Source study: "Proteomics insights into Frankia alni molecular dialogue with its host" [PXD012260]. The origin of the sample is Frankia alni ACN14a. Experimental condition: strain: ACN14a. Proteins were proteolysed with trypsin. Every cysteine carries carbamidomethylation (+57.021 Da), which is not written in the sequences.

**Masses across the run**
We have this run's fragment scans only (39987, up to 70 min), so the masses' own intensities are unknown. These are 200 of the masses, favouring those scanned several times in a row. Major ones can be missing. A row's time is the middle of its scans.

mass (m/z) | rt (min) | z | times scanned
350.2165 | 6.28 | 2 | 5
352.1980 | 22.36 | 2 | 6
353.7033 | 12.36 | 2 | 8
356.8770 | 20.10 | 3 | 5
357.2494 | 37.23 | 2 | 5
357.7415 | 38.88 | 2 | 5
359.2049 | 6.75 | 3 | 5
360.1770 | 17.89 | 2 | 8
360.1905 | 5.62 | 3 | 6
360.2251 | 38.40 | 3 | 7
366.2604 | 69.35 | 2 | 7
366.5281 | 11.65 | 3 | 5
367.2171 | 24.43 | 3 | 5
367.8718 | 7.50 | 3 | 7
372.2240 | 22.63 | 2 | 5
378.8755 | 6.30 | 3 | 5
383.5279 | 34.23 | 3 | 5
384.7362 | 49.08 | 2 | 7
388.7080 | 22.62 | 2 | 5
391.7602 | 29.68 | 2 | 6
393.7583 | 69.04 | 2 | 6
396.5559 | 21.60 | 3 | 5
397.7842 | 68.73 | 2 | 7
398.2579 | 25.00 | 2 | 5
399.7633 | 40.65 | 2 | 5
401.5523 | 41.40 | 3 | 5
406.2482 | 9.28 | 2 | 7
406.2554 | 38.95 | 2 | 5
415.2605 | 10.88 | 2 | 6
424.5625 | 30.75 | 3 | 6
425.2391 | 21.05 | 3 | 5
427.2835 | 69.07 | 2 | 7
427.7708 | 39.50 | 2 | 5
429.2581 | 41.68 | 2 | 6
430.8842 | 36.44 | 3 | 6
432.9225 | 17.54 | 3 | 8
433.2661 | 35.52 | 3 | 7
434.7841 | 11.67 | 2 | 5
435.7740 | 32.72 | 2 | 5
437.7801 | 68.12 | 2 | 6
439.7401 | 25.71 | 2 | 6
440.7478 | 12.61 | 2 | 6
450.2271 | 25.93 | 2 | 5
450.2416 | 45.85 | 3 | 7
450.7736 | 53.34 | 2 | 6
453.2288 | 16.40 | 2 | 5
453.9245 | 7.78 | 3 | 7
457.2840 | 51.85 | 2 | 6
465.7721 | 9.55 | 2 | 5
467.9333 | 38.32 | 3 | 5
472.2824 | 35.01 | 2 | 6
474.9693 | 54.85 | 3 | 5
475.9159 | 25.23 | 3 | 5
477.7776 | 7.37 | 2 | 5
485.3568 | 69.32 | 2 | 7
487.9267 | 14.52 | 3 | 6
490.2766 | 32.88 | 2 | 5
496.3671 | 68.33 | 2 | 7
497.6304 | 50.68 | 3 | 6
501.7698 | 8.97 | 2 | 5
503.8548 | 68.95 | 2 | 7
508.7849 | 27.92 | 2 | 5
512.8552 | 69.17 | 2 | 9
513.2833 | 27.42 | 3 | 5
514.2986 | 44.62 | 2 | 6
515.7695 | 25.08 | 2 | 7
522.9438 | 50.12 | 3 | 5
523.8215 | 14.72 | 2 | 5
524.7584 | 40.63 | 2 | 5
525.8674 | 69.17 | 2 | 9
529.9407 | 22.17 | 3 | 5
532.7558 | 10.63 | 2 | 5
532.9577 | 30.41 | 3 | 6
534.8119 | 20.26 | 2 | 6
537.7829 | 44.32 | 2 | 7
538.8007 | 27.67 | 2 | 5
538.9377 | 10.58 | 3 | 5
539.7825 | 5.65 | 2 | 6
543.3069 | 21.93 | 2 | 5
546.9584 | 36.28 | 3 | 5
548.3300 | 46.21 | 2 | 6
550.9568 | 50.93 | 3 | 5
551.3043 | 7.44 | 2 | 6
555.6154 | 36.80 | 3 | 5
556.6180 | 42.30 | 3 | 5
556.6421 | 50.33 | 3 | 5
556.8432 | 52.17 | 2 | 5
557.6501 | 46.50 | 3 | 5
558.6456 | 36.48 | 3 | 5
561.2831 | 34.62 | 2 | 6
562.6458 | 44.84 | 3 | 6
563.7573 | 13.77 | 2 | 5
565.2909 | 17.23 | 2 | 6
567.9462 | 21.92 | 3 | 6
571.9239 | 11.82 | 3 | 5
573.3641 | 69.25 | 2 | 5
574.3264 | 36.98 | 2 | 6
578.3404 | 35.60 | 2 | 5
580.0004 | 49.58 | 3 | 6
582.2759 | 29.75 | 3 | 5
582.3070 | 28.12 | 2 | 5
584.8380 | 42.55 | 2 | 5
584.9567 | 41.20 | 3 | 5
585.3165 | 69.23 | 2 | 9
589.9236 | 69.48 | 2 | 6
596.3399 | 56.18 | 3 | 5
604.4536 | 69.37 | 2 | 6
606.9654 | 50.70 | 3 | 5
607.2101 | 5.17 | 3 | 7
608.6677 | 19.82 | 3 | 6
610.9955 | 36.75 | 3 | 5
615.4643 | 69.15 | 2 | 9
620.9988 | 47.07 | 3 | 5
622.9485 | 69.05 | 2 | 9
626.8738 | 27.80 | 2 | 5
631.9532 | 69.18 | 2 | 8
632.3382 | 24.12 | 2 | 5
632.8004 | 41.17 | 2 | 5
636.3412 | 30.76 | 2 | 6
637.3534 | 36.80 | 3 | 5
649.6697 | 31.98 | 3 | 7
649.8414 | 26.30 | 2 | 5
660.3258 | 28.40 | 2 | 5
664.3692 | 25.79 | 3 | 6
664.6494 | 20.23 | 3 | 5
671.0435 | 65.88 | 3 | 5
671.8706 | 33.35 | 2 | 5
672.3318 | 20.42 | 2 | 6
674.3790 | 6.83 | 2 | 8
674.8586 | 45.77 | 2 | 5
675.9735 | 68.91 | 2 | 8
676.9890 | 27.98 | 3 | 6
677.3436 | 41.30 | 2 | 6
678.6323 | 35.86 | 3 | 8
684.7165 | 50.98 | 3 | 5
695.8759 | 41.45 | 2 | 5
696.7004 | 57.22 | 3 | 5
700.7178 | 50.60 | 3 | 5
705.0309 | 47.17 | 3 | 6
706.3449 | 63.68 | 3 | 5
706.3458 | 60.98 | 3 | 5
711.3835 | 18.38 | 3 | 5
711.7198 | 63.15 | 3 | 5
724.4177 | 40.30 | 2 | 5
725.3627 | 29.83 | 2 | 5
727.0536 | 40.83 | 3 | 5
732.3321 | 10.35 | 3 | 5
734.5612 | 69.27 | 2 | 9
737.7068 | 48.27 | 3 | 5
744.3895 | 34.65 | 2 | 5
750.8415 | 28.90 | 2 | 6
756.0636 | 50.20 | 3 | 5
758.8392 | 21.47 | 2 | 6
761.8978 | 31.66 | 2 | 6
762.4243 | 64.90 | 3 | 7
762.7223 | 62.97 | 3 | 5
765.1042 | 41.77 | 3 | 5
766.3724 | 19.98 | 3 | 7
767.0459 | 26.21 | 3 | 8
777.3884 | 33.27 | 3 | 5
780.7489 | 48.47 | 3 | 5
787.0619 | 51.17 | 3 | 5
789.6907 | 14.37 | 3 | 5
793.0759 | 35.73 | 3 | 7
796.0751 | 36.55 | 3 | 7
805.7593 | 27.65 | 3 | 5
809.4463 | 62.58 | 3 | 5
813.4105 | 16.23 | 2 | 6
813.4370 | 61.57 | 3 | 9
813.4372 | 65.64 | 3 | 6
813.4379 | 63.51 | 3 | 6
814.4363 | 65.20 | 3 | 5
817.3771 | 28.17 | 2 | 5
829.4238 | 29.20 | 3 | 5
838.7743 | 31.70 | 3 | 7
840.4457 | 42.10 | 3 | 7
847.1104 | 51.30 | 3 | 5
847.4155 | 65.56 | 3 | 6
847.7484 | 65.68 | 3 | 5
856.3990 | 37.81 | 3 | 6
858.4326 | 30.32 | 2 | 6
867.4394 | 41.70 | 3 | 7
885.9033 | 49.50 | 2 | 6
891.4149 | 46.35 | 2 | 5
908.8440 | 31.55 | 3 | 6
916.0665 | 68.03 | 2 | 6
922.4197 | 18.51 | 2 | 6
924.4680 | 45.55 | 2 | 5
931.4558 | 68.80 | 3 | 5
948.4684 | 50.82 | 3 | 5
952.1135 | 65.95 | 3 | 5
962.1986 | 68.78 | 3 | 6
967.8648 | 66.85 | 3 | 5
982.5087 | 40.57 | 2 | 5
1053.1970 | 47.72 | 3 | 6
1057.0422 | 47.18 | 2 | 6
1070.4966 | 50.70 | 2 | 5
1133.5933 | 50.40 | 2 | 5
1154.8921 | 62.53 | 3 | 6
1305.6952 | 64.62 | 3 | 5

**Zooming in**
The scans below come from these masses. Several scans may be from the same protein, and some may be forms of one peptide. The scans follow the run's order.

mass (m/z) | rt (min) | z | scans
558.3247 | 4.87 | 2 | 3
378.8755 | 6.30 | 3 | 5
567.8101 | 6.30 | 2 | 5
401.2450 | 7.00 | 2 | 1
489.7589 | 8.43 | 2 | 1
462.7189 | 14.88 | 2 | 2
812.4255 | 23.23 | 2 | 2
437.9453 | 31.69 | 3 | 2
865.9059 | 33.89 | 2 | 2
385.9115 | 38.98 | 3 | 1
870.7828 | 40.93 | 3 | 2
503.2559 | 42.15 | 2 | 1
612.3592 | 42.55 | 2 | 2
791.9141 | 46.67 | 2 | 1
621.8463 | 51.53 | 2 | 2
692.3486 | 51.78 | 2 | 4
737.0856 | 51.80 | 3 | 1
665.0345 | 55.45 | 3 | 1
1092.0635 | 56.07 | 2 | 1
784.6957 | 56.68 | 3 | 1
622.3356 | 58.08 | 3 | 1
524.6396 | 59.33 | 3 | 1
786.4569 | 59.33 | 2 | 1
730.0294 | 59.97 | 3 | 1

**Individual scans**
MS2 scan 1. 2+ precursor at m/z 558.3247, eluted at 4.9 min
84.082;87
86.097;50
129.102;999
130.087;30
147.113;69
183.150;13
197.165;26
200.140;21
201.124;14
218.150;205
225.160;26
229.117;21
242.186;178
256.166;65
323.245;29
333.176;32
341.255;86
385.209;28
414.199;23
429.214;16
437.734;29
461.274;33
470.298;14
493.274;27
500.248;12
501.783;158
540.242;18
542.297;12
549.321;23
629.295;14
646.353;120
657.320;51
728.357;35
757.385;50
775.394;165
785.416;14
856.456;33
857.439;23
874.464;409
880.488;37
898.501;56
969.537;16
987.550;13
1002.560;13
Suggested sequence: LKVEGQKDAK
Match confidence: 99%
Runners-up: -
What each peak is: 84.08 is imm(K-NH3) | 86.10 is imm(L/I) | 129.10 is y1-H2O+ | 130.09 is y1-NH3+ | 147.11 is y1+ | 200.14 is y2-H2O+ | 201.12 is y2-NH3+ | 218.15 is y2+ | 225.16 is b2-NH3+ | 229.12 is internal-VE | 242.19 is b2+ | 323.25 is b3-H2O+ | 333.18 is y3+ | 341.26 is b3+ | 414.20 is internal-VEGQ | 437.73 is y8++ | 461.27 is y4+ | 470.30 is b4+ | 493.27 is y9-NH3++ | 501.78 is y9++ | 549.32 is precursor-H2O++ | 646.35 is y6+ | 757.39 is y7-H2O+ | 775.39 is y7+ | 856.46 is y8-H2O+ | 857.44 is y8-NH3+ | 874.46 is y8+ | 880.49 is b8-H2O+ | 898.50 is b8+ | 969.54 is b9+ | 1002.56 is y9+

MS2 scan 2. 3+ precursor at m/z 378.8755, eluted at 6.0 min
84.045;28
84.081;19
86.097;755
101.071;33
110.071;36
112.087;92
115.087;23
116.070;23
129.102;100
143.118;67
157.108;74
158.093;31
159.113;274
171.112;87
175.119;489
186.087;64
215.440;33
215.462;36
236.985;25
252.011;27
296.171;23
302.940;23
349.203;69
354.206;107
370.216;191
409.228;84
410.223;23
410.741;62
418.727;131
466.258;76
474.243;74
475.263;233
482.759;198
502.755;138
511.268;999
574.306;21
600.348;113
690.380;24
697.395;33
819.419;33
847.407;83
Suggested sequence: LGQEAARPHR
Match confidence: 99%
Runners-up: -
What each peak is: 84.05 is imm(E-H2O) | 86.10 is imm(L/I) | 101.07 is imm(Q) | 110.07 is imm(H) | 112.09 is imm(R-NH3) | 143.12 is a2+ | 157.11 is y1-H2O+ | 158.09 is y1-NH3+ | 171.11 is b2+ | 175.12 is y1+ | 186.09 is internal-GQ | 354.21 is y6++ | 409.23 is y3+ | 418.73 is y7++ | 474.24 is y8-NH3++ | 482.76 is y8++ | 502.76 is y9-NH3++ | 511.27 is y9++ | 690.38 is y6-NH3+ | 819.42 is y7-NH3+

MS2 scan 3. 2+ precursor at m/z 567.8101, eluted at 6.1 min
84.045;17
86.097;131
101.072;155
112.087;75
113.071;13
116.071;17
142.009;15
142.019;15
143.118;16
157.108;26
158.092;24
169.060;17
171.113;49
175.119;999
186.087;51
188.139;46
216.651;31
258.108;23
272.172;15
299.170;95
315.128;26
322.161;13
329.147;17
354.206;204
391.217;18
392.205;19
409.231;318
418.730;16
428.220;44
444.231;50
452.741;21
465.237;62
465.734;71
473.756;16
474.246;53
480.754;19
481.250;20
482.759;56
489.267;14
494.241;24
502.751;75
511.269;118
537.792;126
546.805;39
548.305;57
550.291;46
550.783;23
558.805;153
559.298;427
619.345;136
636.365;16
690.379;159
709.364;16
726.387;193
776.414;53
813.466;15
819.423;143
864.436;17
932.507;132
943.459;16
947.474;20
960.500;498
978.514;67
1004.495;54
The same neutral mass as scan 2, at another charge and at about the same time. The peaks in common include scan 2's b2+, y1+, y3+, y6++, y7++, y8++ and y9++.
Suggested sequence: LGQEAARPHR
Match confidence: 99%
Runners-up: -
What each peak is: 84.05 is imm(E-H2O) | 86.10 is imm(L/I) | 101.07 is imm(Q) | 112.09 is imm(R-NH3) | 143.12 is a2+ | 157.11 is y1-H2O+ | 158.09 is y1-NH3+ | 171.11 is b2+ | 175.12 is y1+ | 186.09 is internal-GQ | 258.11 is internal-QE | 299.17 is b3+ | 315.13 is internal-GQE | 329.15 is internal-QEA | 354.21 is y6++ | 392.21 is y3-NH3+ | 409.23 is y3+ | 418.73 is y7++ | 428.22 is b4+ | 473.76 is y8-H2O++ | 474.25 is y8-NH3++ | 480.75 is b9++ | 482.76 is y8++ | 502.75 is y9-NH3++ | 511.27 is y9++ | 548.31 is y4-NH3+ | 558.81 is precursor-H2O++ | 559.30 is precursor-NH3++ | 619.35 is y5-NH3+ | 636.37 is y5+ | 690.38 is y6-NH3+ | 709.36 is b7-NH3+ | 726.39 is b7+ | 819.42 is y7-NH3+ | 932.51 is a9+ | 947.47 is y8-NH3+ | 960.50 is b9+ | 1004.50 is y9-NH3+

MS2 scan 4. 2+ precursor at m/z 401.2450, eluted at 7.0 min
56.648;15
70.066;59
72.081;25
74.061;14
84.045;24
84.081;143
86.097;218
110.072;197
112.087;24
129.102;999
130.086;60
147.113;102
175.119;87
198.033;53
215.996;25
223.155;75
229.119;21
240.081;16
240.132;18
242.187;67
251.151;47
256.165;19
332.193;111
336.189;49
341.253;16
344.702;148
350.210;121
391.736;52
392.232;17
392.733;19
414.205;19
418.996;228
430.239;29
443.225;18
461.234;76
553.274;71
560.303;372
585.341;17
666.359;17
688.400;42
Relative to scan 1, this peptide measures about 314.16 Da lighter. The peaks in common include that scan's b2+, b3+ and y1+. Moved by the same mass, divided by the ion's charge: scan 1's y6+ to 332.19 (y3+ here), y7+ to 461.23 (y4+ here), y8+ to 560.30 (y5+ here), y9+ to 688.40 (y6+ here), y9++ to 344.70 (y6++ here).
Suggested sequence: LKVEGQK
Match confidence: 99%
Runners-up: -
What each peak is: 72.08 is imm(V) | 84.05 is imm(E-H2O) | 84.08 is imm(K-NH3) | 86.10 is imm(L/I) | 129.10 is y1-H2O+ | 130.09 is y1-NH3+ | 147.11 is y1+ | 242.19 is b2+ | 332.19 is y3+ | 336.19 is y6-NH3++ | 341.25 is b3+ | 344.70 is y6++ | 392.73 is precursor-NH3++ | 443.23 is y4-H2O+ | 461.23 is y4+ | 560.30 is y5+ | 688.40 is y6+

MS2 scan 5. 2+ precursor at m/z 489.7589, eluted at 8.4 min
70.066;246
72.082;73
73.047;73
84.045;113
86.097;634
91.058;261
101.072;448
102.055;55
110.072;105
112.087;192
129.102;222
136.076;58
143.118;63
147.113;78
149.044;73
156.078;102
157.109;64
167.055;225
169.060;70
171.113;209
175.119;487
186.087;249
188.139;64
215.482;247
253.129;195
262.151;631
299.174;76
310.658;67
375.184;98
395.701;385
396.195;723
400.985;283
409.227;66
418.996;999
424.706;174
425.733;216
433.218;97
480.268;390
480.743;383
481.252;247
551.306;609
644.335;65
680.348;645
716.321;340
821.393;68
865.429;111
Relative to scan 2, the neutral mass is about 156.10 Da lighter. Recurring here: that scan's b2+. Shifted by that mass, divided by the ion's charge: that scan's y3+ to 253.13 (y2+ here), y9++ to 433.22 (y8++ here).
Suggested sequence: LGQEAARPH
Match confidence: 99%
Runners-up: -
What each peak is: 70.07 is imm(P) | 84.05 is imm(E-H2O) | 86.10 is imm(L/I) | 101.07 is imm(Q) | 102.06 is imm(E) | 110.07 is imm(H) | 112.09 is imm(R-NH3) | 143.12 is a2+ | 156.08 is y1+ | 171.11 is b2+ | 186.09 is internal-GQ | 253.13 is y2+ | 299.17 is b3+ | 395.70 is y7-H2O++ | 396.20 is y7-NH3++ | 409.23 is y3+ | 424.71 is y8-NH3++ | 433.22 is y8++ | 480.27 is y4+ | 481.25 is precursor-NH3++ | 551.31 is y5+ | 680.35 is y6+ | 865.43 is y8+

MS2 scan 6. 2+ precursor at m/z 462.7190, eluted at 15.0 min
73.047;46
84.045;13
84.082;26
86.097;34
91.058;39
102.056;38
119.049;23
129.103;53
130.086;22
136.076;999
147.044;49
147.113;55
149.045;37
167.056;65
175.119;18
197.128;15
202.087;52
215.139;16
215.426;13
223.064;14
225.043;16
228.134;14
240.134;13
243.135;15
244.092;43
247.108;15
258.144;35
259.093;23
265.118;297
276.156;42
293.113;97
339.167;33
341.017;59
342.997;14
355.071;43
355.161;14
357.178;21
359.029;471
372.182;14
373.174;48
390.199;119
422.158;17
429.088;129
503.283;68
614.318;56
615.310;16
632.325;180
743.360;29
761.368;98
Suggested sequence: YEEINEK
Match confidence: 99%
Runners-up: -
What each peak is: 84.05 is imm(E-H2O) | 84.08 is imm(K-NH3) | 86.10 is imm(L/I) | 102.06 is imm(E) | 129.10 is y1-H2O+ | 130.09 is y1-NH3+ | 136.08 is imm(Y) | 147.11 is y1+ | 215.14 is internal-EI-CO | 228.13 is internal-IN | 243.14 is internal-EI | 244.09 is internal-NE | 258.14 is y2-H2O+ | 259.09 is internal-EE | 265.12 is a2+ | 276.16 is y2+ | 293.11 is b2+ | 339.17 is internal-EIN-H2O | 357.18 is internal-EIN | 373.17 is y3-NH3+ | 390.20 is y3+ | 422.16 is b3+ | 503.28 is y4+ | 614.32 is y5-H2O+ | 632.33 is y5+ | 743.36 is y6-H2O+ | 761.37 is y6+

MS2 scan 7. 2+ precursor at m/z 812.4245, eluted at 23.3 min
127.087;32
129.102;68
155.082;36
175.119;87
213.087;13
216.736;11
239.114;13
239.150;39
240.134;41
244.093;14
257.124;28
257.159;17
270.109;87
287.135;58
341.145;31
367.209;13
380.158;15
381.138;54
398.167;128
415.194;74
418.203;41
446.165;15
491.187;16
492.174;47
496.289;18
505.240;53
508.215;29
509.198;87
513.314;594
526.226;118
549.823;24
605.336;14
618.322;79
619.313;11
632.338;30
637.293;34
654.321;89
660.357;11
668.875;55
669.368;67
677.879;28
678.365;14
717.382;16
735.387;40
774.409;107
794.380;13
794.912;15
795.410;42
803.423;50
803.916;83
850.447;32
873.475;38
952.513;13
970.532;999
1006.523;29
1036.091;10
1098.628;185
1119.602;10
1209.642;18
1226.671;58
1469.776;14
Suggested sequence: GPDQQKPVGVLSGGER
Match confidence: 99%
Runners-up: -
What each peak is: 127.09 is a2+ | 155.08 is b2+ | 175.12 is y1+ | 213.09 is internal-PD | 244.09 is internal-DQ | 257.12 is internal-QQ | 257.16 is internal-QK | 270.11 is b3+ | 287.14 is y2-NH3+ | 341.15 is internal-PDQ | 380.16 is b4-H2O+ | 381.14 is b4-NH3+ | 398.17 is b4+ | 418.20 is y4+ | 505.24 is y5+ | 508.22 is b5-H2O+ | 509.20 is b5-NH3+ | 526.23 is b5+ | 549.82 is y11++ | 605.34 is y12-NH3++ | 618.32 is y6+ | 632.34 is b13++ | 637.29 is b6-NH3+ | 654.32 is b6+ | 668.88 is y13-H2O++ | 669.37 is y13-NH3++ | 677.88 is y13++ | 717.38 is y7+ | 735.39 is y14++ | 774.41 is y8+ | 803.42 is precursor-H2O++ | 803.92 is precursor-NH3++ | 850.45 is b8+ | 873.48 is y9+ | 952.51 is y10-H2O+ | 970.53 is y10+ | 1006.52 is b10+ | 1098.63 is y11+ | 1119.60 is b11+ | 1209.64 is y12-NH3+ | 1226.67 is y12+ | 1469.78 is y14+

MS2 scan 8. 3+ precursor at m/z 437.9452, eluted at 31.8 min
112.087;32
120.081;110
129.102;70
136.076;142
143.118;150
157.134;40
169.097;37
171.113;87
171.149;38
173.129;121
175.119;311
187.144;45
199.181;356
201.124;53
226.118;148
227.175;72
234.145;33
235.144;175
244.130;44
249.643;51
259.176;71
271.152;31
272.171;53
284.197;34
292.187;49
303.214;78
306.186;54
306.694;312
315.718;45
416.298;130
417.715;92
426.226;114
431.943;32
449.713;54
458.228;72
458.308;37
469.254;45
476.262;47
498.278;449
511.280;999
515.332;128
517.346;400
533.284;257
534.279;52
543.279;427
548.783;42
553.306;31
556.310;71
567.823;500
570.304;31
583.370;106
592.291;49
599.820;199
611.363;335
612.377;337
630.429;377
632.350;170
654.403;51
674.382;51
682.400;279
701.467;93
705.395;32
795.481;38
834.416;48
Suggested sequence: NRLNLALTLKR
Match confidence: 99%
Runners-up: -
What each peak is: 112.09 is imm(R-NH3) | 175.12 is y1+ | 249.64 is b4++ | 259.18 is y4++ | 271.15 is b2+ | 303.21 is y2+ | 306.19 is b5++ | 315.72 is y5++ | 416.30 is y3+ | 431.94 is precursor-H2O+++ | 498.28 is b4+ | 517.35 is y4+ | 583.37 is a5+ | 611.36 is b5+ | 630.43 is y5+ | 654.40 is a6+ | 682.40 is b6+ | 701.47 is y6+ | 795.48 is b7+

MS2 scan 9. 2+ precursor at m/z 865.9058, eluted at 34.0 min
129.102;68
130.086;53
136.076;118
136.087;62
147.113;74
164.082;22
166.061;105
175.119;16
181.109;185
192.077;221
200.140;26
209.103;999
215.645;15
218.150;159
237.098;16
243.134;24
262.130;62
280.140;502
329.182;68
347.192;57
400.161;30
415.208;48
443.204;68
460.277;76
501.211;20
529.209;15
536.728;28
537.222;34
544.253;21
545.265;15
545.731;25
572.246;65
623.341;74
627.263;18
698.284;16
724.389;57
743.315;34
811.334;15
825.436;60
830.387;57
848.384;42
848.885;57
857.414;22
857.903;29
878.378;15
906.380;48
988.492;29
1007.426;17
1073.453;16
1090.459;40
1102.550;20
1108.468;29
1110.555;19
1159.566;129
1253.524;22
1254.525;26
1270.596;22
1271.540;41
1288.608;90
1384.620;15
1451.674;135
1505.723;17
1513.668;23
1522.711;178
Suggested sequence: AHAYEGNYTTYLEAK
Match confidence: 99%
Runners-up: -
What each peak is: 129.10 is y1-H2O+ | 130.09 is y1-NH3+ | 136.08 is imm(Y) | 147.11 is y1+ | 181.11 is a2+ | 200.14 is y2-H2O+ | 209.10 is b2+ | 218.15 is y2+ | 243.13 is internal-LE | 262.13 is b3-H2O+ | 280.14 is b3+ | 329.18 is y3-H2O+ | 347.19 is y3+ | 415.21 is a4+ | 443.20 is b4+ | 460.28 is y4+ | 501.21 is internal-HAYE | 544.25 is a5+ | 545.73 is b10-H2O++ | 572.25 is b5+ | 623.34 is y5+ | 627.26 is b11-H2O++ | 724.39 is y6+ | 743.32 is b7+ | 825.44 is y7+ | 830.39 is y14++ | 878.38 is a8+ | 906.38 is b8+ | 988.49 is y8+ | 1007.43 is b9+ | 1090.46 is b10-H2O+ | 1102.55 is y9+ | 1108.47 is b10+ | 1159.57 is y10+ | 1253.52 is b11-H2O+ | 1254.53 is b11-H2O+ iso1 | 1270.60 is y11-H2O+ | 1271.54 is b11+ | 1288.61 is y11+ | 1384.62 is b12+ | 1451.67 is y12+ | 1513.67 is b13+ | 1522.71 is y13+

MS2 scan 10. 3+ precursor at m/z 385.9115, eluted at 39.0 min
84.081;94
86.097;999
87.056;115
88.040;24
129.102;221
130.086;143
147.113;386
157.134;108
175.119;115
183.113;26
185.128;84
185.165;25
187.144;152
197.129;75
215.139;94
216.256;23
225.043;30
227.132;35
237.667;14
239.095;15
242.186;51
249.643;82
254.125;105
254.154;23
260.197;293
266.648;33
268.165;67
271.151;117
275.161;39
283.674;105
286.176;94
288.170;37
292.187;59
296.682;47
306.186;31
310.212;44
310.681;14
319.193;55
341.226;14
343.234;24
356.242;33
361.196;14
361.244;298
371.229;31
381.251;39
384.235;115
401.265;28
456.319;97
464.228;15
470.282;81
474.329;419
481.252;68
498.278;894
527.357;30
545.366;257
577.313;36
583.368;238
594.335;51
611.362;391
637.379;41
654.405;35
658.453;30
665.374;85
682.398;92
Relative to scan 8, the neutral mass is about 156.10 Da lighter. The peaks in common include that scan's b2+, b4+, b4++, b5+, b5++ and b6+. Moved by the same mass, divided by the ion's charge: that scan's y2+ to 147.11 (y1+ here), y3+ to 260.20 (y2+ here), y4+ to 361.24 (y3+ here), y5+ to 474.33 (y4+ here), y5++ to 237.67 (y4++ here).
Suggested sequence: NRLNLALTLK
Match confidence: 99%
Runners-up: -
What each peak is: 84.08 is imm(K-NH3) | 86.10 is imm(L/I) | 87.06 is a1+ | 129.10 is y1-H2O+ | 130.09 is y1-NH3+ | 147.11 is y1+ | 157.13 is internal-LA-CO | 185.13 is internal-LA | 187.14 is internal-LT-CO | 197.13 is internal-LT-H2O | 215.14 is internal-LT | 237.67 is y4++ | 242.19 is y2-H2O+ | 249.64 is b4++ | 254.13 is b2-NH3+ | 260.20 is y2+ | 268.17 is internal-ALT-H2O | 271.15 is b2+ | 286.18 is internal-ALT | 306.19 is b5++ | 343.23 is y3-H2O+ | 356.24 is a3+ | 361.24 is y3+ | 384.24 is b3+ | 456.32 is y4-H2O+ | 470.28 is a4+ | 474.33 is y4+ | 481.25 is b4-NH3+ | 498.28 is b4+ | 527.36 is y5-H2O+ | 545.37 is y5+ | 583.37 is a5+ | 594.34 is b5-NH3+ | 611.36 is b5+ | 654.41 is a6+ | 658.45 is y6+ | 665.37 is b6-NH3+ | 682.40 is b6+

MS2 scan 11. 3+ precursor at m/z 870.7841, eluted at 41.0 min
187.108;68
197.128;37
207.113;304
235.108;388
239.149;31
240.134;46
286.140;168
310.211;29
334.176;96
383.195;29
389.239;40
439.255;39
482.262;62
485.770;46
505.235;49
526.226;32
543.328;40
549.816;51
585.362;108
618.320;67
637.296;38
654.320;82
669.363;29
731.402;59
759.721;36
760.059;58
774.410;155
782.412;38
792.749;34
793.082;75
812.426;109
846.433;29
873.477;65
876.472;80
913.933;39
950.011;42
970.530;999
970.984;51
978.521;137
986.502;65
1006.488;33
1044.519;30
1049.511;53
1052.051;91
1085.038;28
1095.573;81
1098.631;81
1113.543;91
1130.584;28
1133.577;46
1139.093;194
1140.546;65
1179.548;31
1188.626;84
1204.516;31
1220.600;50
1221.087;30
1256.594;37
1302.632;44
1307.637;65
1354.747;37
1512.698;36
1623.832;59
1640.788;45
Relative to scan 7, the neutral mass is about 986.50 Da heavier. Shared peaks include that scan's y5+, y6+, y8+, y9+, y10+, y11+ and y11++. Shifted by that mass: that scan's b3+ to 1256.59 (b12+ here), b5+ to 1512.70 (b14+ here), b6+ to 1640.79 (b15+ here).
Suggested sequence: AYVSSFGFKGPDQQKPVGVLSGGER
Match confidence: 99%
Runners-up: -
What each peak is: 187.11 is internal-VS | 197.13 is internal-PV | 207.11 is a2+ | 235.11 is b2+ | 334.18 is b3+ | 485.77 is y10++ | 505.24 is y5+ | 549.82 is y11++ | 618.32 is y6+ | 637.30 is b6-H2O+ | 669.36 is y13-NH3++ | 759.72 is y22+++ | 760.06 is y22+++ iso1 | 774.41 is y8+ | 792.75 is y23+++ | 793.08 is y23+++ iso1 | 812.43 is y16++ | 873.48 is y9+ | 876.47 is y17++ | 950.01 is y18++ | 970.53 is y10+ | 978.52 is y19++ | 1044.52 is b10+ | 1052.05 is y20++ | 1095.57 is y21++ | 1098.63 is y11+ | 1130.58 is y22-NH3++ | 1139.09 is y22++ | 1188.63 is y23++ | 1256.59 is b12+ | 1354.75 is y13+ | 1512.70 is b14+ | 1623.83 is y16+ | 1640.79 is b15+

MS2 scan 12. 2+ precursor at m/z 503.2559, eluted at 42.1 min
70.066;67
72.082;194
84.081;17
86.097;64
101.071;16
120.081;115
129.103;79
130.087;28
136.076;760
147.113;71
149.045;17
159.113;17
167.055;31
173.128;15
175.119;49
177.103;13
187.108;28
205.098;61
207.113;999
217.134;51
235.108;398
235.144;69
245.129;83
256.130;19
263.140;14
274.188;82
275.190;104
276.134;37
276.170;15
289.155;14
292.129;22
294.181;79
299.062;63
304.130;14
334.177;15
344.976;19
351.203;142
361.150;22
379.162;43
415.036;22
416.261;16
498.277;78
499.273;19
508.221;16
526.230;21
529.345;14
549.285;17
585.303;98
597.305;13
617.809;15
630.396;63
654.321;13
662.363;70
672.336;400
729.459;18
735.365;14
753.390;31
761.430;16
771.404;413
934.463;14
Suggested sequence: AYVSSFGFK
Match confidence: 99%
Runners-up: -
What each peak is: 72.08 is imm(V) | 84.08 is imm(K-NH3) | 120.08 is imm(F) | 129.10 is y1-H2O+ | 130.09 is y1-NH3+ | 136.08 is imm(Y) | 147.11 is y1+ | 159.11 is internal-VS-CO | 177.10 is internal-FG-CO | 187.11 is internal-VS | 205.10 is internal-FG | 207.11 is a2+ | 235.11 is b2+ | 235.14 is internal-YV-CO | 263.14 is internal-YV | 276.17 is y2-H2O+ | 292.13 is internal-SFG | 294.18 is y2+ | 334.18 is b3+ | 351.20 is y3+ | 379.16 is internal-SSFG | 498.28 is y4+ | 585.30 is y5+ | 654.32 is y6-H2O+ | 672.34 is y6+ | 753.39 is y7-H2O+ | 771.40 is y7+ | 934.46 is y8+

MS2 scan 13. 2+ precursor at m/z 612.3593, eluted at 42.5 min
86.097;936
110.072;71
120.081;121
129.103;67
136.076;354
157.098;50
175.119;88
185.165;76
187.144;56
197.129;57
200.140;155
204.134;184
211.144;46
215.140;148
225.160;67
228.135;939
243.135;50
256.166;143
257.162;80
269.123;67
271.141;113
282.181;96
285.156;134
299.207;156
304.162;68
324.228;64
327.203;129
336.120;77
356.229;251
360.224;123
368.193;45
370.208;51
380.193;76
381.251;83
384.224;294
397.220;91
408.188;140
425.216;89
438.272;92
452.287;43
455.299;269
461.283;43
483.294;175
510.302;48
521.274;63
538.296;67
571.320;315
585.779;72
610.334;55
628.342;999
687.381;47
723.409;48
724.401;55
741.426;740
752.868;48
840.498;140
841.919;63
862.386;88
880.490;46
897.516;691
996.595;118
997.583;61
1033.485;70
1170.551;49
Suggested sequence: GGIVGVIGPNGVGK
Match confidence: 99%
Runners-up: -
What each peak is: 86.10 is imm(L/I) | 129.10 is y1-H2O+ | 157.10 is internal-VG | 200.14 is a3+ | 204.13 is y2+ | 228.14 is b3+ | 256.17 is internal-VGV | 269.12 is internal-GPN | 271.14 is internal-NGV | 299.21 is a4+ | 327.20 is b4+ | 356.23 is a5+ | 360.22 is y4+ | 368.19 is internal-PNGV | 384.22 is b5+ | 425.22 is internal-PNGVG | 455.30 is a6+ | 483.29 is b6+ | 571.32 is y6+ | 628.34 is y7+ | 724.40 is y8-NH3+ | 741.43 is y8+ | 840.50 is y9+ | 880.49 is y10-NH3+ | 897.52 is y10+

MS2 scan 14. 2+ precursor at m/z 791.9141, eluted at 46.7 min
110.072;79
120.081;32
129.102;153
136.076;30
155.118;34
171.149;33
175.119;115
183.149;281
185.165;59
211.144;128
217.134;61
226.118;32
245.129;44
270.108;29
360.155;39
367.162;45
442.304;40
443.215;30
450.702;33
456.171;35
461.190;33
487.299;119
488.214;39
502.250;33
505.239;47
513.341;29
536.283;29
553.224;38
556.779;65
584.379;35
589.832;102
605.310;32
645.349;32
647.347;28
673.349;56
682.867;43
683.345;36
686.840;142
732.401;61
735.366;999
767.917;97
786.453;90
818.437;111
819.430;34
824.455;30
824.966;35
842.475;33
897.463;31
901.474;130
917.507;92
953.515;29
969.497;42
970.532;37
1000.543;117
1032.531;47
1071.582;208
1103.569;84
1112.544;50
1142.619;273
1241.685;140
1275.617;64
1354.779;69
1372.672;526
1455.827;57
Suggested sequence: LPPGDADVSLLSGGER
Match confidence: 90%
Runners-up: -
What each peak is: 175.12 is y1+ | 183.15 is a2+ | 211.14 is b2+ | 270.11 is internal-PGD | 367.16 is internal-PPGD | 456.17 is internal-PGDAD | 488.21 is y5-NH3+ | 505.24 is y5+ | 553.22 is internal-PPGDAD | 686.84 is y14++ | 735.37 is y15++ | 818.44 is y8+ | 917.51 is y9+ | 1032.53 is y10+ | 1103.57 is y11+ | 1275.62 is y13+ | 1372.67 is y14+

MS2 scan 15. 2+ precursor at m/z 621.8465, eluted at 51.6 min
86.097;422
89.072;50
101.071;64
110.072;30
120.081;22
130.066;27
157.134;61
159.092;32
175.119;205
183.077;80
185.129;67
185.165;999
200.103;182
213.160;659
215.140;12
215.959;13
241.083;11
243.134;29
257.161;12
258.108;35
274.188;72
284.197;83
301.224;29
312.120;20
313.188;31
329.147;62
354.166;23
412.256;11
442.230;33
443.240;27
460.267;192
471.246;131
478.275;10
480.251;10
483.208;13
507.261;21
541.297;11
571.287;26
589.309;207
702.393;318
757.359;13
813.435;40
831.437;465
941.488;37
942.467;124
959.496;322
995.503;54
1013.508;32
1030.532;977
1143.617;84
Suggested sequence: VLAQELEWVR
Match confidence: 99%
Runners-up: -
What each peak is: 86.10 is imm(L/I) | 101.07 is imm(Q) | 157.13 is internal-LA-CO | 159.09 is imm(W) | 175.12 is y1+ | 185.13 is internal-LA | 185.17 is a2+ | 200.10 is internal-AQ | 213.16 is b2+ | 215.14 is internal-EL-CO | 243.13 is internal-EL | 257.16 is y2-NH3+ | 258.11 is internal-QE | 274.19 is y2+ | 284.20 is b3+ | 313.19 is internal-LAQ | 329.15 is internal-AQE | 412.26 is b4+ | 442.23 is internal-LAQE | 443.24 is y3-NH3+ | 460.27 is y3+ | 471.25 is y7-H2O++ | 480.25 is y7++ | 507.26 is y8-NH3++ | 541.30 is b5+ | 589.31 is y4+ | 702.39 is y5+ | 831.44 is y6+ | 941.49 is y7-H2O+ | 942.47 is y7-NH3+ | 959.50 is y7+ | 1013.51 is y8-NH3+ | 1030.53 is y8+ | 1143.62 is y9+

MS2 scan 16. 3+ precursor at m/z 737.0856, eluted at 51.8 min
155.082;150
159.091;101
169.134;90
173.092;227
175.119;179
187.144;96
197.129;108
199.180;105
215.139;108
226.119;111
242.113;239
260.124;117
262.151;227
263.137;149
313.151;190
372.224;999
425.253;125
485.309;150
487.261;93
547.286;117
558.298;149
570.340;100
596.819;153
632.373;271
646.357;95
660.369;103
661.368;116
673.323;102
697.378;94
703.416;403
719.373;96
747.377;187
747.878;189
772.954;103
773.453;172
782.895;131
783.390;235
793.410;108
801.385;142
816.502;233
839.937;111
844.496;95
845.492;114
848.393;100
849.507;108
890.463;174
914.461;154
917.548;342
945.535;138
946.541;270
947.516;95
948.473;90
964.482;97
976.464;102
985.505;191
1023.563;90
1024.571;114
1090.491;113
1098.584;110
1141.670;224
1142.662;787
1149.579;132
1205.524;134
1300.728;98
Suggested sequence: KAHGDKVILDDVTLAFLPGAK at M+1
Match confidence: 90%
Runners-up: -
What each peak is: 226.12 is internal-PGA | 372.22 is y4+ | 425.25 is b8++ | 485.31 is y5+ | 596.82 is b11++ | 632.37 is y6+ | 646.36 is b12++ | 703.42 is y7+ | 719.37 is b7-NH3+ | 816.50 is y8+ | 849.51 is b8+ | 917.55 is y9+

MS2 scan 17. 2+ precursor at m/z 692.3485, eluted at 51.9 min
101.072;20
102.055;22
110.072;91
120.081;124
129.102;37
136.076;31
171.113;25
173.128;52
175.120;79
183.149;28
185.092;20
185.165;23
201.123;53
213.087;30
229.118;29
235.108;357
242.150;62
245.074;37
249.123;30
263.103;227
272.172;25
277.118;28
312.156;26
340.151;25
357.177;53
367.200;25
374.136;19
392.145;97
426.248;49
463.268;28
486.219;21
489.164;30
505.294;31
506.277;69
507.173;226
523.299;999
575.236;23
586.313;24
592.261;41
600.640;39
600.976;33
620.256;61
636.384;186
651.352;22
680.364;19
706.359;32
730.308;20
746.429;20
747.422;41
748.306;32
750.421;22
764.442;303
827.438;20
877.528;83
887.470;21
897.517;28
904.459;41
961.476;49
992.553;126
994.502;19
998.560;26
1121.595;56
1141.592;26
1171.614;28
Suggested sequence: DFEDIQIPPGPR
Match confidence: 99%
Runners-up: -
What each peak is: 101.07 is imm(Q) | 102.06 is imm(E) | 120.08 is imm(F) | 175.12 is y1+ | 201.12 is internal-DI-CO | 229.12 is internal-DI | 235.11 is a2+ | 242.15 is internal-IQ | 249.12 is internal-FE-CO | 263.10 is b2+ | 272.17 is y2+ | 277.12 is internal-FE | 357.18 is internal-DIQ | 374.14 is b3-H2O+ | 392.15 is b3+ | 426.25 is y4+ | 486.22 is internal-EDIQ | 489.16 is b4-H2O+ | 506.28 is y5-NH3+ | 507.17 is b4+ | 523.30 is y5+ | 592.26 is a5+ | 620.26 is b5+ | 636.38 is y6+ | 730.31 is b6-H2O+ | 747.42 is y7-NH3+ | 764.44 is y7+ | 877.53 is y8+ | 992.55 is y9+ | 1121.60 is y10+

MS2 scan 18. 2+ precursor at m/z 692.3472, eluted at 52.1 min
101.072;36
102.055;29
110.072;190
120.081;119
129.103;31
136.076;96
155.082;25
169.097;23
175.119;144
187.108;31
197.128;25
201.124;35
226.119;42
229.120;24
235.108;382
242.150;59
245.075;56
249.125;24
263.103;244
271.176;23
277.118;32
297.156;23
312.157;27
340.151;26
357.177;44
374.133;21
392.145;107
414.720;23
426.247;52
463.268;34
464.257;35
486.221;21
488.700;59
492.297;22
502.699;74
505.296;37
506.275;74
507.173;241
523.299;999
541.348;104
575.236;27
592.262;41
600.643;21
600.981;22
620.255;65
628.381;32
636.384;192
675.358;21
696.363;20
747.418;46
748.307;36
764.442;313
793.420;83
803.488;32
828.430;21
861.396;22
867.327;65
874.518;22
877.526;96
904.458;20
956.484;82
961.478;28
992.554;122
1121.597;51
Same precursor as scan 17 and at about the same time. Recurring here: scan 17's y1+, y4+, y5+, y6+, y7+, y8+, y9+ and y10+.
Suggested sequence: DFEDIQIPPGPR
Match confidence: 99%
Runners-up: -
What each peak is: 101.07 is imm(Q) | 102.06 is imm(E) | 120.08 is imm(F) | 155.08 is internal-PG | 175.12 is y1+ | 201.12 is internal-DI-CO | 229.12 is internal-DI | 235.11 is a2+ | 242.15 is internal-IQ | 245.08 is internal-ED | 249.13 is internal-FE-CO | 263.10 is b2+ | 277.12 is internal-FE | 357.18 is internal-DIQ | 374.13 is b3-H2O+ | 392.15 is b3+ | 426.25 is y4+ | 486.22 is internal-EDIQ | 506.28 is y5-NH3+ | 507.17 is b4+ | 523.30 is y5+ | 592.26 is a5+ | 620.26 is b5+ | 636.38 is y6+ | 747.42 is y7-NH3+ | 764.44 is y7+ | 861.40 is b7+ | 877.53 is y8+ | 992.55 is y9+ | 1121.60 is y10+

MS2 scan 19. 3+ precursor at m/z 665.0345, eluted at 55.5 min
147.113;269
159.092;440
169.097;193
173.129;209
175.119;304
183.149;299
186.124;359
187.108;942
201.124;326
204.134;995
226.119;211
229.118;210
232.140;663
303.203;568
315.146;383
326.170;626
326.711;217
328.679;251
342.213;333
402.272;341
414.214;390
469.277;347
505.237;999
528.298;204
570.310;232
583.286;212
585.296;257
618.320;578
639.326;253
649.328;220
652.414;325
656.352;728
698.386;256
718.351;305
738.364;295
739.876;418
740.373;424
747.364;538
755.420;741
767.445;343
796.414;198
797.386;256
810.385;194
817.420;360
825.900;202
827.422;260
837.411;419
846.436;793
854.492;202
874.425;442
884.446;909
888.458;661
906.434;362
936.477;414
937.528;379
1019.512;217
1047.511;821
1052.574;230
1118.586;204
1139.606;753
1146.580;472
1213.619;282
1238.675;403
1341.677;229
Suggested sequence: KNVWQVVSDGLDHIVVGK
Match confidence: 99%
Runners-up: -
What each peak is: 147.11 is y1+ | 159.09 is imm(W) | 186.12 is y2-H2O+ | 187.11 is y2-NH3+ | 201.12 is internal-LD-CO | 204.13 is y2+ | 226.12 is b2-NH3+ | 229.12 is internal-LD | 303.20 is y3+ | 315.15 is internal-WQ | 326.71 is y6++ | 328.68 is b5++ | 342.21 is b3+ | 402.27 is y4+ | 414.21 is internal-VWQ | 469.28 is y9++ | 528.30 is b4+ | 570.31 is y11++ | 639.33 is b5-NH3+ | 652.41 is y6+ | 656.35 is b5+ | 739.88 is b13++ | 740.37 is b13++ iso1 | 755.42 is b6+ | 767.45 is y7+ | 796.41 is b14++ | 854.49 is b7+ | 1052.57 is y10+ | 1139.61 is y11+ | 1238.68 is y12+ | 1341.68 is b12+

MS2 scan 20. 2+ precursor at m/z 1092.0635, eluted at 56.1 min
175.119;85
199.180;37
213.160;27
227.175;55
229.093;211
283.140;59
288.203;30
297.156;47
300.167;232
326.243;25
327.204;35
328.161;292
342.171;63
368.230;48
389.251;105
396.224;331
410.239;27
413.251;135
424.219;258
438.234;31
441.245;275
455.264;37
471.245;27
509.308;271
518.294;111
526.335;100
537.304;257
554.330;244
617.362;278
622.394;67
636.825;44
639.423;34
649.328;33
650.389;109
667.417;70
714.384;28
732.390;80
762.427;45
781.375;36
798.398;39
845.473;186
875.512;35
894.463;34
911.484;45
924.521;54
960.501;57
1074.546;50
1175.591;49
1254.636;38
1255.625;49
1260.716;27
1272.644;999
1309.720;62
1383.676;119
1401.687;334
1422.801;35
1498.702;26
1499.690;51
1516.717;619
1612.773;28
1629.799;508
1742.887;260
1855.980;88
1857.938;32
Suggested sequence: GGNVLLLDEPTNDLDVETLR
Match confidence: 99%
Runners-up: -
What each peak is: 175.12 is y1+ | 199.18 is internal-LL-CO | 213.16 is internal-VL | 227.18 is internal-LL | 229.09 is b3+ | 288.20 is y2+ | 300.17 is a4+ | 326.24 is internal-VLL | 327.20 is internal-NVL | 328.16 is b4+ | 389.25 is y3+ | 413.25 is a5+ | 424.22 is b5-NH3+ | 441.25 is b5+ | 471.25 is internal-LLDE | 518.29 is y4+ | 526.34 is a6+ | 537.30 is b6-NH3+ | 554.33 is b6+ | 617.36 is y5+ | 636.83 is y11++ | 639.42 is a7+ | 650.39 is b7-NH3+ | 667.42 is b7+ | 714.38 is y6-H2O+ | 732.39 is y6+ | 845.47 is y7+ | 894.46 is b9-NH3+ | 911.48 is b9+ | 960.50 is y8+ | 1074.55 is y9+ | 1175.59 is y10+ | 1254.64 is y11-H2O+ | 1255.63 is y11-NH3+ | 1272.64 is y11+ | 1383.68 is y12-H2O+ | 1401.69 is y12+ | 1498.70 is y13-H2O+ | 1499.69 is y13-NH3+ | 1516.72 is y13+ | 1612.77 is y14-NH3+ | 1629.80 is y14+ | 1742.89 is y15+ | 1855.98 is y16+

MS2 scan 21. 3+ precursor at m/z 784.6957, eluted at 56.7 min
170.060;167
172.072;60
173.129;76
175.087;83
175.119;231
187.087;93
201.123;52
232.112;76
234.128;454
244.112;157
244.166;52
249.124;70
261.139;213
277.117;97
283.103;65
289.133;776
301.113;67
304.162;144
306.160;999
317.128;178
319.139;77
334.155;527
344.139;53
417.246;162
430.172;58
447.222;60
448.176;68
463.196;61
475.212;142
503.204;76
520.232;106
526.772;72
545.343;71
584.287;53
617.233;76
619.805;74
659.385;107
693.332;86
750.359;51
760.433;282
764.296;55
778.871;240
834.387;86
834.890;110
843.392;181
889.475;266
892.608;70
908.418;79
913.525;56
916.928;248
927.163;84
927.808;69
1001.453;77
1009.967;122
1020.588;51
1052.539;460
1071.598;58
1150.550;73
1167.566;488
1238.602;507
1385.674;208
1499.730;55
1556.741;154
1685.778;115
Suggested sequence: WFWFEGNFADYETNKIER
Match confidence: 99%
Runners-up: -
What each peak is: 172.07 is internal-GN | 175.12 is y1+ | 249.12 is internal-FE-CO | 277.12 is internal-FE | 283.10 is internal-EGN-H2O | 301.11 is internal-EGN | 304.16 is y2+ | 306.16 is a2+ | 319.14 is internal-GNF | 334.16 is b2+ | 417.25 is y3+ | 463.20 is internal-WFE | 520.23 is b3+ | 526.77 is y8++ | 545.34 is y4+ | 584.29 is y9++ | 619.81 is y10++ | 659.39 is y5+ | 750.36 is y12++ | 760.43 is y6+ | 778.87 is y13++ | 834.39 is y14-H2O++ | 834.89 is y14-H2O++ iso1 | 843.39 is y14++ | 889.48 is y7+ | 908.42 is y15-NH3++ | 916.93 is y15++ | 1001.45 is y16-NH3++ | 1009.97 is y16++ | 1052.54 is y8+ | 1167.57 is y9+ | 1238.60 is y10+ | 1385.67 is y11+ | 1556.74 is y13+ | 1685.78 is y14+

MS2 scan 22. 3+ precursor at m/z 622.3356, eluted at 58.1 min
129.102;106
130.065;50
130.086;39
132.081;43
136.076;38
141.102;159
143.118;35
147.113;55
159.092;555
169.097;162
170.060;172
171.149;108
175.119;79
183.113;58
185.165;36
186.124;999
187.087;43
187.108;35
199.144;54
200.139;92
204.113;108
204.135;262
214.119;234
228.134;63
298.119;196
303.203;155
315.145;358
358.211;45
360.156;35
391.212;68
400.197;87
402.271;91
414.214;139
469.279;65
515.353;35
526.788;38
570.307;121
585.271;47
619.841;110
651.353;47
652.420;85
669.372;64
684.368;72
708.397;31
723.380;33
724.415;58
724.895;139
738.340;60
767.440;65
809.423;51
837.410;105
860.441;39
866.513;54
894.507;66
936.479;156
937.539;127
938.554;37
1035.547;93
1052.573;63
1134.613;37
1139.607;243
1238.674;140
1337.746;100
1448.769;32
Relative to scan 19, the neutral mass is about 128.10 Da lighter. Recurring here: scan 19's y4+, y6+, y7+, y9++, y10+, y11+, y11++ and y12+. Moved by the same mass: scan 19's b3+ to 214.12 (b2+ here), b4+ to 400.20 (b3+ here).
Suggested sequence: NVWQVVSDGLDHIVVGK
Match confidence: 99%
Runners-up: -
What each peak is: 129.10 is y1-H2O+ | 130.09 is y1-NH3+ | 147.11 is y1+ | 159.09 is imm(W) | 171.15 is internal-VV-CO | 186.12 is a2+ | 187.11 is y2-NH3+ | 199.14 is internal-VV | 200.14 is internal-QV-CO | 204.14 is y2+ | 214.12 is b2+ | 228.13 is internal-QV | 303.20 is y3+ | 315.15 is internal-WQ | 400.20 is b3+ | 402.27 is y4+ | 414.21 is internal-VWQ | 469.28 is y9++ | 515.35 is y5+ | 526.79 is y10++ | 570.31 is y11++ | 619.84 is y12++ | 652.42 is y6+ | 669.37 is y13++ | 724.90 is y14-NH3++ | 767.44 is y7+ | 937.54 is y9+ | 1035.55 is y10-NH3+ | 1052.57 is y10+ | 1139.61 is y11+ | 1238.67 is y12+ | 1337.75 is y13+ | 1448.77 is y14-NH3+

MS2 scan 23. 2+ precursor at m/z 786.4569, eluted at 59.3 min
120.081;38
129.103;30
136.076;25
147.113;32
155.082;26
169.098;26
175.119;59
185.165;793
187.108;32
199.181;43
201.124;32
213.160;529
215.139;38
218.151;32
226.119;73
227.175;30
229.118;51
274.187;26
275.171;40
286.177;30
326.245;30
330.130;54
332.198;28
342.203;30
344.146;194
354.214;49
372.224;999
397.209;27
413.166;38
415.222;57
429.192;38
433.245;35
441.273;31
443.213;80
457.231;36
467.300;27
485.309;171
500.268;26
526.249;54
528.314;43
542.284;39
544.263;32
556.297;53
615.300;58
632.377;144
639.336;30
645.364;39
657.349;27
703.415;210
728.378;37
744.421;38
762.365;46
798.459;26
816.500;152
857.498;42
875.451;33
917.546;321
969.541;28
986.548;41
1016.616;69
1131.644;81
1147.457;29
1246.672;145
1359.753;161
Suggested sequence: VILDDVTLAFLPGAK
Match confidence: 99%
Runners-up: -
What each peak is: 120.08 is imm(F) | 129.10 is y1-H2O+ | 147.11 is y1+ | 155.08 is internal-PG | 185.17 is a2+ | 199.18 is internal-IL-CO | 201.12 is y2-NH3+ | 213.16 is b2+ | 215.14 is internal-TL | 218.15 is y2+ | 226.12 is internal-PGA | 227.18 is internal-IL | 229.12 is internal-LD | 275.17 is y3+ | 286.18 is internal-TLA | 326.25 is b3+ | 330.13 is internal-DDV | 332.20 is internal-LAF | 342.20 is internal-ILD | 344.15 is internal-LDD | 354.21 is y4-H2O+ | 372.22 is y4+ | 433.25 is internal-TLAF | 441.27 is b4+ | 443.21 is internal-LDDV | 457.23 is internal-ILDD | 485.31 is y5+ | 556.30 is b5+ | 632.38 is y6+ | 703.42 is y7+ | 816.50 is y8+ | 917.55 is y9+ | 1016.62 is y10+ | 1131.64 is y11+ | 1246.67 is y12+ | 1359.75 is y13+

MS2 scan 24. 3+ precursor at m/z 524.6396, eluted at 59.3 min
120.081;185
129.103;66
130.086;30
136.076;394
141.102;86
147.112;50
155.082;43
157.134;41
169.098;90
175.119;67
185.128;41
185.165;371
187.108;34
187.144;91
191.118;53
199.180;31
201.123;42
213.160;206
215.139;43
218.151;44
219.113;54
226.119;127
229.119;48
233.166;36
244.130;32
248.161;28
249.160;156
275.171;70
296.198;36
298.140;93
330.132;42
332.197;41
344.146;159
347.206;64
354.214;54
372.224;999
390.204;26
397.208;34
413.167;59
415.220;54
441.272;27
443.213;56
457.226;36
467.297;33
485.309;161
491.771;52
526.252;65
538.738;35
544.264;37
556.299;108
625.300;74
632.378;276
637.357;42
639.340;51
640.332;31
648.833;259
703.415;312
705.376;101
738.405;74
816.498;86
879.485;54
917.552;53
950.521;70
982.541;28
The same neutral mass as scan 23, in a different charge state and at about the same time. The peaks in common include scan 23's y2+, y3+, y4+, y5+, y6+, y7+, y8+ and y9+.
Suggested sequence: VILDDVTLAFLPGAK
Match confidence: 99%
Runners-up: -
What each peak is: 120.08 is imm(F) | 129.10 is y1-H2O+ | 130.09 is y1-NH3+ | 147.11 is y1+ | 155.08 is internal-PG | 157.13 is internal-LA-CO | 185.13 is internal-LA | 185.17 is a2+ | 187.14 is internal-TL-CO | 191.12 is internal-AF-CO | 201.12 is y2-NH3+ | 213.16 is b2+ | 215.14 is internal-TL | 218.15 is y2+ | 219.11 is internal-AF | 226.12 is internal-PGA | 229.12 is internal-LD | 275.17 is y3+ | 330.13 is internal-DDV | 332.20 is internal-LAF | 344.15 is internal-LDD | 354.21 is y4-H2O+ | 372.22 is y4+ | 441.27 is b4+ | 443.21 is internal-LDDV | 485.31 is y5+ | 556.30 is b5+ | 632.38 is y6+ | 637.36 is b6-H2O+ | 703.42 is y7+ | 738.41 is b7-H2O+ | 816.50 is y8+ | 917.55 is y9+

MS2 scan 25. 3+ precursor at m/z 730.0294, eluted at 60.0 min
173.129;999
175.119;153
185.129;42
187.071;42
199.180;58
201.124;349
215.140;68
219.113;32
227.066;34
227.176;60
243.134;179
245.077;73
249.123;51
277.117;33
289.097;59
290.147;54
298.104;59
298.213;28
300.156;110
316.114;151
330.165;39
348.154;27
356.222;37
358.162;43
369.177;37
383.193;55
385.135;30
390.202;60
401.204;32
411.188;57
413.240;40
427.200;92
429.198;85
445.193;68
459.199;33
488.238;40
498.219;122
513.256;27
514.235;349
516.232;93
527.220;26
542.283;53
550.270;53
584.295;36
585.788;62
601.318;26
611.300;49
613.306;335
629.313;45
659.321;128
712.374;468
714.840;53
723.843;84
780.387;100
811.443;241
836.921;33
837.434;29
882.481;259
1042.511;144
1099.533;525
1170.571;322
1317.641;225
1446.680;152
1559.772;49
Suggested sequence: SLEDALLEFAGCAVVVSHDR
Match confidence: 99%
Runners-up: -
What each peak is: 173.13 is a2+ | 175.12 is y1+ | 185.13 is internal-AL | 187.07 is internal-DA | 199.18 is internal-LL-CO | 201.12 is b2+ | 215.14 is internal-LE-CO | 219.11 is internal-FA | 227.07 is internal-ED-H2O | 227.18 is internal-LL | 243.13 is internal-LE | 245.08 is internal-ED | 249.12 is internal-EF-CO | 277.12 is internal-EF | 289.10 is internal-AGC | 290.15 is y2+ | 298.10 is internal-EDA-H2O | 298.21 is internal-ALL | 300.16 is internal-DAL | 316.11 is internal-EDA | 330.17 is b3+ | 348.15 is internal-EFA | 358.16 is internal-LED | 390.20 is internal-LEF | 413.24 is internal-DALL | 429.20 is internal-LEDA | 445.19 is b4+ | 488.24 is a5+ | 498.22 is b5-H2O+ | 514.24 is y4+ | 516.23 is b5+ | 550.27 is y10++ | 585.79 is y11++ | 601.32 is a6+ | 611.30 is b6-H2O+ | 613.31 is y5+ | 629.31 is b6+ | 659.32 is y12++ | 712.37 is y6+ | 714.84 is y13-H2O++ | 723.84 is y13++ | 780.39 is y14++ | 811.44 is y7+ | 836.92 is y15++ | 882.48 is y8+ | 1042.51 is y9+ | 1099.53 is y10+ | 1170.57 is y11+ | 1317.64 is y12+ | 1446.68 is y13+ | 1559.77 is y14+

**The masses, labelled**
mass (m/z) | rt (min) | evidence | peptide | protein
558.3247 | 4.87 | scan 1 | LKVEGQKDAK | ettA
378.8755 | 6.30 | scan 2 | LGQEAARPHR | ettA
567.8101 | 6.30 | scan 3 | LGQEAARPHR | ettA
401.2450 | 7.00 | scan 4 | LKVEGQK | ettA
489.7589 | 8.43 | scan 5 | LGQEAARPH | ettA
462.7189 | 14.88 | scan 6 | YEEINEK | ettA
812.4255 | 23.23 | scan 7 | GPDQQKPVGVLSGGER | ettA
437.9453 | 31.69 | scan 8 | NRLNLALTLKR | ettA
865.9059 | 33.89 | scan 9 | AHAYEGNYTTYLEAK | ettA
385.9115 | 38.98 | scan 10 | NRLNLALTLK | ettA
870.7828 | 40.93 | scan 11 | AYVSSFGFKGPDQQKPVGVLSGGER | ettA
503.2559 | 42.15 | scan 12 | AYVSSFGFK | ettA
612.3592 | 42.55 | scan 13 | GGIVGVIGPNGVGK | ettA
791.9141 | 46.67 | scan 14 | LPPGDADVSLLSGGER | ettA
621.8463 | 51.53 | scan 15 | VLAQELEWVR | ettA
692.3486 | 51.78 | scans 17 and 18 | DFEDIQIPPGPR | ettA
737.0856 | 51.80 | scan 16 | KAHGDKVILDDVTLAFLPGAK at M+1 | ettA
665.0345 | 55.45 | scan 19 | KNVWQVVSDGLDHIVVGK | ettA
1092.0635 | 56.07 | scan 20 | GGNVLLLDEPTNDLDVETLR | ettA
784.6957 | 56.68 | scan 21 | WFWFEGNFADYETNKIER | ettA
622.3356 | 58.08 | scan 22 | NVWQVVSDGLDHIVVGK | ettA
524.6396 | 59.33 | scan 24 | VILDDVTLAFLPGAK | ettA
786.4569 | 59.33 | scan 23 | VILDDVTLAFLPGAK | ettA
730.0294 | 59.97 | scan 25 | SLEDALLEFAGCAVVVSHDR | ettA

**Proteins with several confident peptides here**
- Scans 1, 2, 3, 4, 5, 6, 7, 8, 9, 10, 11, 12, 13, 14, 15, 16, 17, 18, 19, 20, 21, 22, 23, 24 and 25: 22 peptides of Energy-dependent translational throttle protein EttA (ettA, Q0RPN7). These scans cover residues 13-33, 103-109, 152-167, 236-250, 254-263, 267-276, 307-318, 349-362, 402-419, 426-501 and 524-551 of its 560 residues.